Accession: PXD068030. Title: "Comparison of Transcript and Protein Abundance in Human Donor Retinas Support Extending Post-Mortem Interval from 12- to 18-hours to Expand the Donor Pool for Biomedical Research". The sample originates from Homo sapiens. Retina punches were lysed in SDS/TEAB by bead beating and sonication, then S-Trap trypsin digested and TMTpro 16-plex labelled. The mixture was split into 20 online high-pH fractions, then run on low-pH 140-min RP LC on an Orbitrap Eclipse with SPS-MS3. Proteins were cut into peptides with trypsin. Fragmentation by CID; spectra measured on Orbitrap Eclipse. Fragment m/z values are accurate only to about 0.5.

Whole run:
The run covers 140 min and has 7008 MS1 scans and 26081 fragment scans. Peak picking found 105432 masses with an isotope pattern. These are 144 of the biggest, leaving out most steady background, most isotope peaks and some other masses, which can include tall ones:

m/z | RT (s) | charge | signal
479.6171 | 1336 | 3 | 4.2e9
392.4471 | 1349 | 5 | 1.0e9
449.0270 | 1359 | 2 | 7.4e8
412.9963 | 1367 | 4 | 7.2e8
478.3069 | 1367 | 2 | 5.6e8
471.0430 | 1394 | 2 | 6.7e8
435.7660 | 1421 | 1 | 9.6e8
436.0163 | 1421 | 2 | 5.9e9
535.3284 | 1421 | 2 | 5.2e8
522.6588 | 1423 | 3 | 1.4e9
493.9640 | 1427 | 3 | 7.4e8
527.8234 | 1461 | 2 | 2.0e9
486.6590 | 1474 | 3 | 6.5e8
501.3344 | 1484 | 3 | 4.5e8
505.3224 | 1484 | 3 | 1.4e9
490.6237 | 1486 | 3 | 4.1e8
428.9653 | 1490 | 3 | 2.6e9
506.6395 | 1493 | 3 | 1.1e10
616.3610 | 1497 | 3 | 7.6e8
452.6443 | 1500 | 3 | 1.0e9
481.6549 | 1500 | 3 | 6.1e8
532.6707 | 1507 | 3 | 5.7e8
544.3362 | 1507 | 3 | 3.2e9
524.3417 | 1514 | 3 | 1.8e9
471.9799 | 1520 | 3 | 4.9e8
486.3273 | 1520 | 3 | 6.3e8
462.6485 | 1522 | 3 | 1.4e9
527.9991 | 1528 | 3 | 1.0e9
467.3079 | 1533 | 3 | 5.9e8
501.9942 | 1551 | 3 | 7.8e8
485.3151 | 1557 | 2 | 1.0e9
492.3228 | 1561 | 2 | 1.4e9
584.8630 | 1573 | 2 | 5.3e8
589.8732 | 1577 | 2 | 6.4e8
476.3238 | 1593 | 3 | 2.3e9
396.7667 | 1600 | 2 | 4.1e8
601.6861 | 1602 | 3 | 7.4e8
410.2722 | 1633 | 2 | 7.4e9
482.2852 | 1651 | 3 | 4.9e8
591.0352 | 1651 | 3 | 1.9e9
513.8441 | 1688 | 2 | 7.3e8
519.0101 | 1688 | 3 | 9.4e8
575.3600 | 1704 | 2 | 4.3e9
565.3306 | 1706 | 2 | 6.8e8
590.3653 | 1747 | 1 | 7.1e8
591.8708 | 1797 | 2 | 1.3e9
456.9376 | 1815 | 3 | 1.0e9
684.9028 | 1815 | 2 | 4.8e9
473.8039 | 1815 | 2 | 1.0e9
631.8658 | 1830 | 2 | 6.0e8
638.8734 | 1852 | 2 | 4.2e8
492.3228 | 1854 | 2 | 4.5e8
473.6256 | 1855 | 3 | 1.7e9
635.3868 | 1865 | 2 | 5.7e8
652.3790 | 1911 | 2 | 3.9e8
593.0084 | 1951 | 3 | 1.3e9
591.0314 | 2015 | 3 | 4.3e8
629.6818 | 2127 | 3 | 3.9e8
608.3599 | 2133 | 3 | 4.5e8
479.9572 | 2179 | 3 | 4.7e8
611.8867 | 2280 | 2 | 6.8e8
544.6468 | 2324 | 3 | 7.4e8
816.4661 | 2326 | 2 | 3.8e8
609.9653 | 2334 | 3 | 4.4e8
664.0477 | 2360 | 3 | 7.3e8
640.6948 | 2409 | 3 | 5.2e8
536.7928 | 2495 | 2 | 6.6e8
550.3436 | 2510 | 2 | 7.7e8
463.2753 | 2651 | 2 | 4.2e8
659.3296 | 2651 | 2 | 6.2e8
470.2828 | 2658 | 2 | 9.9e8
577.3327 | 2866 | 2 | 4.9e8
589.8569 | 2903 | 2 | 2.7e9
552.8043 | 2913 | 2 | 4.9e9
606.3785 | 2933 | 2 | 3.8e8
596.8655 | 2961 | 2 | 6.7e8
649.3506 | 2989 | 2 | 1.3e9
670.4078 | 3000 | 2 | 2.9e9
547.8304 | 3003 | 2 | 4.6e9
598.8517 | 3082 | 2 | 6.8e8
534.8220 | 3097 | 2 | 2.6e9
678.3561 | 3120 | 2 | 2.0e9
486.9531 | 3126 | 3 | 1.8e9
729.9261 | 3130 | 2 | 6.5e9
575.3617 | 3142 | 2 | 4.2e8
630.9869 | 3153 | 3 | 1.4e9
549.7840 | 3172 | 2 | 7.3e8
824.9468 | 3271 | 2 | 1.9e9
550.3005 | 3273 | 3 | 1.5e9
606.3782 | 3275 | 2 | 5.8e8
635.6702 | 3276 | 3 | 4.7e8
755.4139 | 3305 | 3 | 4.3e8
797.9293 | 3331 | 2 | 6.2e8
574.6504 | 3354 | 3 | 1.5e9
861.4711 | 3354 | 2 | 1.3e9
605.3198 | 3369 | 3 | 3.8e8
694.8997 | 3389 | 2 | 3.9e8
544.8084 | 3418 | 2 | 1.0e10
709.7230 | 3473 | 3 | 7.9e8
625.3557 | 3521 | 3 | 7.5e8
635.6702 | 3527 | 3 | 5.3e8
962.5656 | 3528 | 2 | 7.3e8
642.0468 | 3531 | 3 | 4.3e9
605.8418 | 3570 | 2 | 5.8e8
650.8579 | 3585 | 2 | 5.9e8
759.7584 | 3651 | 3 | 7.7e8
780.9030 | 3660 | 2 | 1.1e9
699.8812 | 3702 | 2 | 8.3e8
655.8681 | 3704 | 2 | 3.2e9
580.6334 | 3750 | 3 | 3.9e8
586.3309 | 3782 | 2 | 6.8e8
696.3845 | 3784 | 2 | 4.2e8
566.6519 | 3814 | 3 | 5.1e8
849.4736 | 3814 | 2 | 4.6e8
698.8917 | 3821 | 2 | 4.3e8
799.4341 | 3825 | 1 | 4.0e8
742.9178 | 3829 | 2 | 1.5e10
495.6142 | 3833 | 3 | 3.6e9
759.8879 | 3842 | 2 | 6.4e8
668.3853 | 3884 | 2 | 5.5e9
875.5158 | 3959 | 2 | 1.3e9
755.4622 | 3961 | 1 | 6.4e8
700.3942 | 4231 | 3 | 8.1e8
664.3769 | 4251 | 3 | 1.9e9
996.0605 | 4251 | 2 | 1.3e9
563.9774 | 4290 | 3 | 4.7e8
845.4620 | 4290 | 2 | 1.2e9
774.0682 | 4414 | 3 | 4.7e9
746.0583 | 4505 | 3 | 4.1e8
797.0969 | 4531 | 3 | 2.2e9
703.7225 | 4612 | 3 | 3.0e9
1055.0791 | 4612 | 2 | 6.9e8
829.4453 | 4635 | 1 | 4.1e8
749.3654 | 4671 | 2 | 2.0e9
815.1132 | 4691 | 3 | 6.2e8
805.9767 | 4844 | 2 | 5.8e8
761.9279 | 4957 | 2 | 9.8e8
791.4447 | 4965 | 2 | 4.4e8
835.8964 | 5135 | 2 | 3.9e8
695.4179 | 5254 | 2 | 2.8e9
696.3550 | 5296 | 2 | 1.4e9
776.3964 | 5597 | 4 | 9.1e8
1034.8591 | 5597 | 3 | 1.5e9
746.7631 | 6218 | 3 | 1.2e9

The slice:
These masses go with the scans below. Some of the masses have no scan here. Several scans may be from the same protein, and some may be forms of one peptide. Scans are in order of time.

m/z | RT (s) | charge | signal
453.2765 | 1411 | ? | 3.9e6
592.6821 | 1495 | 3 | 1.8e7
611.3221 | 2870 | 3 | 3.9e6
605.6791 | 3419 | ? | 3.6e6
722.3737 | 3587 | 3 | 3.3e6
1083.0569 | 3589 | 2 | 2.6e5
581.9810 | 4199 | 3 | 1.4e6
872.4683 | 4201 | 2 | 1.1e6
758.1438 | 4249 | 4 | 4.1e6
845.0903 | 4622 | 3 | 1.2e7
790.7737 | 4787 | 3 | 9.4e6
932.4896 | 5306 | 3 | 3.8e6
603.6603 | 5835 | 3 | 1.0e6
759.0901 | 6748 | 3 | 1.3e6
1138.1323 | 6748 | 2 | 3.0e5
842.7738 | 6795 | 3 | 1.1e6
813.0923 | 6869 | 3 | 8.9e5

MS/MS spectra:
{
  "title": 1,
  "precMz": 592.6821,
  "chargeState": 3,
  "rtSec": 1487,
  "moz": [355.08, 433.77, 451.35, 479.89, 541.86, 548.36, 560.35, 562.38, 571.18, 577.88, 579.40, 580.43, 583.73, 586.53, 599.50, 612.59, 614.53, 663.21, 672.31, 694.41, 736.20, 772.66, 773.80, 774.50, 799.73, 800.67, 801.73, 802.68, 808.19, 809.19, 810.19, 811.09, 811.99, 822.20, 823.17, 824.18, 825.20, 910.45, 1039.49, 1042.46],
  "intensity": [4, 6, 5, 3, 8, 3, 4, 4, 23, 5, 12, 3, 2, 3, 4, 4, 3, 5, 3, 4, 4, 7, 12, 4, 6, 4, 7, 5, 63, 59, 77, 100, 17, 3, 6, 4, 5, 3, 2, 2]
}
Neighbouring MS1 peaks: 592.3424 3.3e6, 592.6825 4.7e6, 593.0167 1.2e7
Peak labels:
451.35 y1
579.40 y2
694.41 y3
910.45 y5
1039.49 y6
541.86 b4++
599.50 b5++
562.38 y2-NH3
580.43 y2 isotope
What it could be:
1) (+304.21)-K(+304.21)ESEDQK(+304.21) - 90%

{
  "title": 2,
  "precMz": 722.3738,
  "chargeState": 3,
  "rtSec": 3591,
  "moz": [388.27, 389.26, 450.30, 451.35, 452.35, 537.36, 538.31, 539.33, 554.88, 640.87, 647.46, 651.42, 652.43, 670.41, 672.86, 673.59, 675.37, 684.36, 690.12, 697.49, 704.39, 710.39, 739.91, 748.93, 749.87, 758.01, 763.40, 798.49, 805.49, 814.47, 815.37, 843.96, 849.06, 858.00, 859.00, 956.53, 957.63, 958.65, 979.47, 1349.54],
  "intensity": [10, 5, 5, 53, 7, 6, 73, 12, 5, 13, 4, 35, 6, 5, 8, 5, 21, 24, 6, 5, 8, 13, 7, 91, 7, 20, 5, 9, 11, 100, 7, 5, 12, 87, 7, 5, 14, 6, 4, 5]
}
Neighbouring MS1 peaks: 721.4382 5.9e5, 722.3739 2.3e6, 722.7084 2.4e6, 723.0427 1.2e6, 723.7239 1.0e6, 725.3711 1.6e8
Peak labels:
451.35 y1
538.31 y2
651.42 y3
798.49 y4
763.40 b4
979.47 b6
554.88 b7++
640.87 b9++
684.36 b10++
758.01 b11++
814.47 b12++
858.00 b13++
1349.54 b10-H2O
675.37 b10-H2O++
748.93 b11-H2O++
805.49 b12-H2O++
849.06 b13-H2O++
452.35 y1 isotope
539.33 y2 isotope
652.43 y3 isotope
What it could be:
1) (+304.21)-GIC(+57.02)QSEEN(+0.98)GSFLSK(+304.21) - 85%

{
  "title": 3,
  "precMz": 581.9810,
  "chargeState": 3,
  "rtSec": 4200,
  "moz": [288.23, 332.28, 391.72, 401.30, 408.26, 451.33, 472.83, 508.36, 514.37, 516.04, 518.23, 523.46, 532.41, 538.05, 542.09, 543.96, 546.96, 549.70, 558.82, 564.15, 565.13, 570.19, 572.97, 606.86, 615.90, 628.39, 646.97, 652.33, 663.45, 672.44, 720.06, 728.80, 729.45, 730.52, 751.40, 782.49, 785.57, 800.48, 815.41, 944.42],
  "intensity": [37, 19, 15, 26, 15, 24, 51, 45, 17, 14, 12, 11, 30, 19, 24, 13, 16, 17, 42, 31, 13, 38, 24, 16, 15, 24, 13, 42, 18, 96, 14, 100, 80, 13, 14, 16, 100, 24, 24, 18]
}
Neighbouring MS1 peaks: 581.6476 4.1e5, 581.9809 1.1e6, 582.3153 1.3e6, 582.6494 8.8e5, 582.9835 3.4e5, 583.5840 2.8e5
Peak labels:
288.23 y2
401.30 y3
514.37 y4
628.39 y5
729.45 y6
800.48 y7
546.96 y9++
652.33 b3
815.41 b4
944.42 b5
472.83 b5++
508.36 b6++
558.82 b7++
615.90 b8++
672.44 b9++
728.80 b10++
785.57 b11++
782.49 y7-H2O
606.86 b8-H2O++
663.45 b9-H2O++
720.06 b10-H2O++
408.26 a1
730.52 y6 isotope
What it could be:
1) (+304.21)-MSEYEATNLLIR - 99%

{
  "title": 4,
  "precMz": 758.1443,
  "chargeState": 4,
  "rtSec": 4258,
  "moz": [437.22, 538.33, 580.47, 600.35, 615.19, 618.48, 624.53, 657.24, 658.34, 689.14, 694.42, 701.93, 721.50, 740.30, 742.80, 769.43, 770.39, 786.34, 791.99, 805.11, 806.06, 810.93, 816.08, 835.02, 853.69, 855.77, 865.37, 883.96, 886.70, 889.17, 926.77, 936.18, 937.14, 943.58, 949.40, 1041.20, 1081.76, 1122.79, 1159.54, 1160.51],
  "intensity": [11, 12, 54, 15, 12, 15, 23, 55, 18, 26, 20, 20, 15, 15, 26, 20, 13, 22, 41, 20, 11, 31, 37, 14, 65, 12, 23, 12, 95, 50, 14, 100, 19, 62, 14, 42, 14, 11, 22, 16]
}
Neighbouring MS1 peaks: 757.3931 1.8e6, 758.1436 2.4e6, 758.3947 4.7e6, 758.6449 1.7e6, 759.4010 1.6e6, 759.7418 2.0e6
Peak labels:
437.22 y4
600.35 y5
657.24 y6
786.34 y7
949.40 y8
1159.54 y10
580.47 y10++
855.77 y15++
883.96 y16++
886.70 b15++
936.18 b16++
1041.20 b18++
1122.79 b19++
658.34 y6 isotope
1160.51 y10 isotope
What it could be:
1) (+304.21)-TTGIVLDSGDGVTHNVPIYEGYALPH - 90%

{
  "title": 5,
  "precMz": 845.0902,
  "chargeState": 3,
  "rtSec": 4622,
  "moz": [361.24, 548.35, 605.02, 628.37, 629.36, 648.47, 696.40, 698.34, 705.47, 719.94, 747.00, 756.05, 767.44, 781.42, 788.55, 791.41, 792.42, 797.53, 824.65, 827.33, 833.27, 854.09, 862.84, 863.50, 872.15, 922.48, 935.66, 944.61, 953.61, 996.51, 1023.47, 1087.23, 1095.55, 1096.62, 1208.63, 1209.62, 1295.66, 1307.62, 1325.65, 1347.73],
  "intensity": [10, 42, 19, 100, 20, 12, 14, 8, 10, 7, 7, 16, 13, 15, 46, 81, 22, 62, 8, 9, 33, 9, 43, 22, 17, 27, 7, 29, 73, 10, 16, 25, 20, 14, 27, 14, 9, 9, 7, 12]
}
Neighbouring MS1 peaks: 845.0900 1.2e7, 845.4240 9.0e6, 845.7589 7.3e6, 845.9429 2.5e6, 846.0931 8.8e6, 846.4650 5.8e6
Peak labels:
361.24 y3
628.37 y6
791.41 y7
922.48 y8
1023.47 y9
1325.65 y13
719.94 y14++
827.33 y16++
696.40 b3
767.44 b4
996.51 b6
1095.55 b7
548.35 b7++
1208.63 b8
605.02 b8++
1295.66 b9
648.47 b9++
705.47 b11++
756.05 b12++
872.15 b14++
953.61 b15++
1087.23 b18++
1307.62 y13-H2O
863.50 b5-H2O
747.00 b12-H2O++
797.53 b13-H2O++
862.84 b14-H2O++
944.61 b15-H2O++
629.36 y6 isotope
792.42 y7 isotope
1096.62 b7 isotope
1209.62 b8 isotope
What it could be:
1) (+304.21)-DLYANN(+0.98)VLSGGTTMYPGIADR - 55%
2) (+304.21)-DLYAN(+0.98)NVLSGGTTMYPGIADR - 45%
Localization is not certain.

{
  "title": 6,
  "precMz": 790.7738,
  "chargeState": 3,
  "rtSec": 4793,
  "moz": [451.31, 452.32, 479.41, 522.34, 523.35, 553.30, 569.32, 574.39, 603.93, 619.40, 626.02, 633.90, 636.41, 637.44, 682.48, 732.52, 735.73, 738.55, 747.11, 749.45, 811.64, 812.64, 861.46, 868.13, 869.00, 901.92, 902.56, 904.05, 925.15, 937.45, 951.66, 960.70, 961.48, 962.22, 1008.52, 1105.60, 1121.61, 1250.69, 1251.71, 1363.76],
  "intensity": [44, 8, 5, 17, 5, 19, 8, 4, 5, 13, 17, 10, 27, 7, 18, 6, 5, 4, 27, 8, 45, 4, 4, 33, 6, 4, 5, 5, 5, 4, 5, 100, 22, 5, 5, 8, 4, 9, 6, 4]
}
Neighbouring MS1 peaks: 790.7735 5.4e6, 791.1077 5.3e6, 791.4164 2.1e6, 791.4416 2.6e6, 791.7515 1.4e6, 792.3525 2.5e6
Peak labels:
451.31 y1
522.34 y2
636.41 y3
749.45 y4
1008.52 b6
1121.61 b7
1250.69 b8
626.02 b8++
1363.76 b9
747.11 b10++
811.64 b11++
868.13 b12++
925.15 b13++
960.70 b14++
619.40 y3-NH3
732.52 y4-NH3
951.66 b14-H2O++
553.30 a2
452.32 y1 isotope
523.35 y2 isotope
637.44 y3 isotope
1251.71 b8 isotope
What it could be:
1) (+304.21)-YINSPELELEELNAK(+304.21) - 99%

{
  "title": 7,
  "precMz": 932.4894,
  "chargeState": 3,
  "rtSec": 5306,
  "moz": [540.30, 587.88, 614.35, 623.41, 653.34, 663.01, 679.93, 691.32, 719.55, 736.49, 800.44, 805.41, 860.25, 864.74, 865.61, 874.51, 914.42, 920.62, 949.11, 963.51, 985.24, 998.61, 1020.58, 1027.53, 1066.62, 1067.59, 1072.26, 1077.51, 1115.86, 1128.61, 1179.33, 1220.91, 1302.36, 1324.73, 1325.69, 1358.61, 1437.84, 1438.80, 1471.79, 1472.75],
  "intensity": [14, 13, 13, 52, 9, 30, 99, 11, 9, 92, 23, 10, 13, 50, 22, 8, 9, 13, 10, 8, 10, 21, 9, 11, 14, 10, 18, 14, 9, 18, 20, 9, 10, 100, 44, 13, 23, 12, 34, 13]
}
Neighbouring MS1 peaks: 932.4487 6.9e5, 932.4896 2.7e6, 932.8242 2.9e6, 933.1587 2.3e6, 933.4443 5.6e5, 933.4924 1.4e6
Peak labels:
540.30 y4
653.34 y5
800.44 y6
1027.53 y9
614.35 y11++
1324.73 y12
663.01 y12++
1437.84 y13
719.55 y13++
860.25 y16++
691.32 b4
805.41 b6
963.51 b8
1020.58 b9
1077.51 b10
587.88 b11++
623.41 b12++
1358.61 b13
679.93 b13++
1471.79 b14
736.49 b14++
949.11 b19++
998.61 b20++
1072.26 b21++
1128.61 b22++
1179.33 b23++
874.51 b7-H2O
1302.36 b25-H2O++
1325.69 y12 isotope
1438.80 y13 isotope
1472.75 b14 isotope
What it could be:
1) (+304.21)-EEGAGGSAGGPALLPAEGAVFLTTYR - 90%

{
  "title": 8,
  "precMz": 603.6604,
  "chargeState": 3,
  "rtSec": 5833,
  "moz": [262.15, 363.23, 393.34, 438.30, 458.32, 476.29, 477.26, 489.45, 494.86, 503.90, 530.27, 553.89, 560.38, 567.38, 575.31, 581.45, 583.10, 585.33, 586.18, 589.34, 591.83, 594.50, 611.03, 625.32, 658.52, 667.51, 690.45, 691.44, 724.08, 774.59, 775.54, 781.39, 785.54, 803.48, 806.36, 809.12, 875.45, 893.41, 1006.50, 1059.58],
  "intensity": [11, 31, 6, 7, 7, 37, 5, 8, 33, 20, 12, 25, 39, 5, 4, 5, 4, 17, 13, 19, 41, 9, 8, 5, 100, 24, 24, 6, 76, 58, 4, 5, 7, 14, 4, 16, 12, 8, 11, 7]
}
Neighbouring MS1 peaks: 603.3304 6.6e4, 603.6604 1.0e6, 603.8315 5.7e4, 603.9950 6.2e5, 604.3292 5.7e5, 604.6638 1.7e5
Peak labels:
262.15 y2
363.23 y3
476.29 y4
690.45 y6
803.48 y7
1006.50 b8
503.90 b8++
560.38 b9++
667.51 b11++
724.08 b12++
774.59 b13++
458.32 y4-H2O
785.54 y7-H2O
393.34 y7-H2O++
494.86 b8-H2O++
658.52 b11-H2O++
809.12 b14-H2O++
477.26 y4 isotope
691.44 y6 isotope
What it could be:
1) (+304.21)-AASSAGEQLVDLTSR - 90%

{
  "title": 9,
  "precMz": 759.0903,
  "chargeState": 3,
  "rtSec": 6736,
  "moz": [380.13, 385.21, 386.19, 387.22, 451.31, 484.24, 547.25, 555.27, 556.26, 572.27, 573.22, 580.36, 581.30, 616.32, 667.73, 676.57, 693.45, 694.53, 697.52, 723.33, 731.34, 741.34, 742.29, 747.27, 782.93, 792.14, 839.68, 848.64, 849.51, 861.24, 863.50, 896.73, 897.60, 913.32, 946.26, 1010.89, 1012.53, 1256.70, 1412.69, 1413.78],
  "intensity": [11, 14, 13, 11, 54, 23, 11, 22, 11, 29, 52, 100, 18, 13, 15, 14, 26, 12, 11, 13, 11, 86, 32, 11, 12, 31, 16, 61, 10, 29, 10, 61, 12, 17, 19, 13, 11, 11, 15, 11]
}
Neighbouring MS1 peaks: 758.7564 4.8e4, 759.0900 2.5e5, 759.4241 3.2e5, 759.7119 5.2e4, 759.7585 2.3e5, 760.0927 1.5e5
Peak labels:
451.31 y1
580.36 y2
693.45 y3
863.50 y5
861.24 y13++
896.73 y14++
946.26 y15++
1010.89 y16++
385.21 b4
484.24 b5
555.27 b6
1012.53 b10
572.27 b11++
1256.70 b12
1412.69 b14
792.14 b16++
848.64 b17++
913.32 b18++
782.93 b16-H2O++
839.68 b17-H2O++
556.26 b6 isotope
581.30 y2 isotope
694.53 y3 isotope
1413.78 b14 isotope
What it could be:
1) (+42.01)-AAAEVADTQLMLGVGLIEK(+304.21) - 99%

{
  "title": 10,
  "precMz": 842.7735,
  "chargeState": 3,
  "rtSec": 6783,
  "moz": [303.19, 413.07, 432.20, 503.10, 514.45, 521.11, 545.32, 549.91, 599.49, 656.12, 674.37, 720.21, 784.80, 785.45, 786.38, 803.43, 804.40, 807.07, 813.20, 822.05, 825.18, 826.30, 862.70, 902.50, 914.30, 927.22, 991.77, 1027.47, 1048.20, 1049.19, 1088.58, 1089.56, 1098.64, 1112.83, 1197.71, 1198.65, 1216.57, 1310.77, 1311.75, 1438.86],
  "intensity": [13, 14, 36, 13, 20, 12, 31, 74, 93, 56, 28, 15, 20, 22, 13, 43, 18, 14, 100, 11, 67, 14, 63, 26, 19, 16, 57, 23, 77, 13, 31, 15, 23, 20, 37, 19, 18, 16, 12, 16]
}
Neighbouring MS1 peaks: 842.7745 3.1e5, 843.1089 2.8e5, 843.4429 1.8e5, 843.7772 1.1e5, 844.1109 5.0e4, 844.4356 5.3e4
Peak labels:
303.19 y2
432.20 y3
545.32 y4
674.37 y5
803.43 y6
902.50 y7
1088.58 y8
1216.57 y9
807.07 y13++
1027.47 b6
514.45 b6++
1098.64 b7
549.91 b7++
1197.71 b8
599.49 b8++
1310.77 b9
656.12 b9++
1438.86 b10
720.21 b10++
813.20 b11++
862.70 b12++
927.22 b13++
991.77 b14++
1048.20 b15++
1112.83 b16++
785.45 y6-H2O
804.40 y6 isotope
1089.56 y8 isotope
1198.65 b8 isotope
1311.75 b9 isotope
What it could be:
1) (+304.21)-TYETDLAVLQWVEELEQR - 99%

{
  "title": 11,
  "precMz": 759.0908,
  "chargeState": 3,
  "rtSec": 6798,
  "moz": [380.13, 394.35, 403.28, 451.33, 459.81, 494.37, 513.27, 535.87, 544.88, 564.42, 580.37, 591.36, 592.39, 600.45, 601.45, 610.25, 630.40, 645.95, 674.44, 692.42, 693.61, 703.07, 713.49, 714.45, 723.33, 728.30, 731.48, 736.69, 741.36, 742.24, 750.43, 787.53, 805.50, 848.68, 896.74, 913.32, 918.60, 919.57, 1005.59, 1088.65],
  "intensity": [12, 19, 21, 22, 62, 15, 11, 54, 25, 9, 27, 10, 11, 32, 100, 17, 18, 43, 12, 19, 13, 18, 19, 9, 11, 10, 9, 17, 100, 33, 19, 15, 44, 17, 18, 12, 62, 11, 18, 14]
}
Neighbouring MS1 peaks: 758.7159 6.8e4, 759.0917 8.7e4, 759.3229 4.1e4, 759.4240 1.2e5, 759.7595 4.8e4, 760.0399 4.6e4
The same precursor as scan 9. Recurring here: scan 9's b17++, b18++, y1, y2 and y14++.
Peak labels:
451.33 y1
580.37 y2
896.74 y14++
848.68 b17++
913.32 b18++
What it could be:
1) (+42.01)-AAAEVADTQLMLGVGLIEK(+304.21) - 90%

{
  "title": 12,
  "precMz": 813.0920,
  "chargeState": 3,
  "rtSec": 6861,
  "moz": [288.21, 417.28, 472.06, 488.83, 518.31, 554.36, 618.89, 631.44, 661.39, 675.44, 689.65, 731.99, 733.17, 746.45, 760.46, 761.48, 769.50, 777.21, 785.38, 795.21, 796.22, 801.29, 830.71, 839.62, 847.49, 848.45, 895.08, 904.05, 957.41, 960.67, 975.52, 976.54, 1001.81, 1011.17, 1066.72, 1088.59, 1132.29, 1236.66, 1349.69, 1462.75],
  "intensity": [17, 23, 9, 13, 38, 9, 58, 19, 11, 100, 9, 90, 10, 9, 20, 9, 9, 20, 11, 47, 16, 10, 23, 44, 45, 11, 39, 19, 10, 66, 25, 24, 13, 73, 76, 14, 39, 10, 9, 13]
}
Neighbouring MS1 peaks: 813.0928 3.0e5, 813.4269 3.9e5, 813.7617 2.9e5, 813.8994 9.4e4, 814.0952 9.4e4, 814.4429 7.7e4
Peak labels:
288.21 y2
417.28 y3
518.31 y4
631.44 y5
760.46 y6
975.52 y8
1088.59 y9
661.39 b3
554.36 b6++
1236.66 b7
618.89 b7++
1349.69 b8
675.44 b8++
1462.75 b9
839.62 b11++
904.05 b12++
960.67 b13++
1011.17 b14++
1132.29 b16++
830.71 b11-H2O++
895.08 b12-H2O++
1066.72 b15-H2O++
847.49 y7 or b4
761.48 y6 isotope
What it could be:
1) (+304.21)-DLQWEMELLQSELTELR - 99%

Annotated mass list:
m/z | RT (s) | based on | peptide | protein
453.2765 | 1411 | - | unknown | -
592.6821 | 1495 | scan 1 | (+304.21)-K(+304.21)ESEDQK(+304.21) | CHCHD3
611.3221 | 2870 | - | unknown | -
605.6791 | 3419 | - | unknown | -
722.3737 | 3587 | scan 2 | (+304.21)-GIC(+57.02)QSEEN(+0.98)GSFLSK(+304.21) | DENND10 (or a close relative)
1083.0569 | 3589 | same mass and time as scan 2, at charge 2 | (+304.21)-GIC(+57.02)QSEEN(+0.98)GSFLSK(+304.21) | DENND10 (or a close relative)
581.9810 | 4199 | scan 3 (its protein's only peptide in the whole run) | (+304.21)-MSEYEATNLLIR | VIRMA (rests on one peptide)
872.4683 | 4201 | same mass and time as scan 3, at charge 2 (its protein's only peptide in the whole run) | (+304.21)-MSEYEATNLLIR | VIRMA (rests on one peptide)
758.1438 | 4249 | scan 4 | (+304.21)-TTGIVLDSGDGVTHNVPIYEGYALPH | ACTA2 (or a close relative)
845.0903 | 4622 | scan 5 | (+304.21)-DLYANN(+0.98)VLSGGTTMYPGIADR (site uncertain) | ACTA2 (or a close relative)
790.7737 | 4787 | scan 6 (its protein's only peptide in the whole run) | (+304.21)-YINSPELELEELNAK(+304.21) | PDK1 (rests on one peptide)
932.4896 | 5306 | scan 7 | (+304.21)-EEGAGGSAGGPALLPAEGAVFLTTYR | SBF1
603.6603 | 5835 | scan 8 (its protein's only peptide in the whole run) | (+304.21)-AASSAGEQLVDLTSR | SMG1 (rests on one peptide)
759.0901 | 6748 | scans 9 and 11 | (+42.01)-AAAEVADTQLMLGVGLIEK(+304.21) | DENND10
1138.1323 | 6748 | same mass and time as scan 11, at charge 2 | (+42.01)-AAAEVADTQLMLGVGLIEK(+304.21) | DENND10
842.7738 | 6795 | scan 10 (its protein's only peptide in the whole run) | (+304.21)-TYETDLAVLQWVEELEQR | BAZ2A (rests on one peptide)
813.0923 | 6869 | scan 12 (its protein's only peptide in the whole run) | (+304.21)-DLQWEMELLQSELTELR | DLG5 (rests on one peptide)

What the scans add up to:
- Scans 2, 9 and 11: 2 peptides of DENN domain-containing protein 10 (DENND10, Q8TCE6). These scans cover residues 2-20 and 133-146 of its 357 residues. 1 of the peptides could also come from a close relative.
- Scans 4 and 5: 2 peptides of Actin, aortic smooth muscle (ACTA2, P62736). These scans cover residues 150-175 and 294-314 of its 377 residues. Each could also come from a close relative.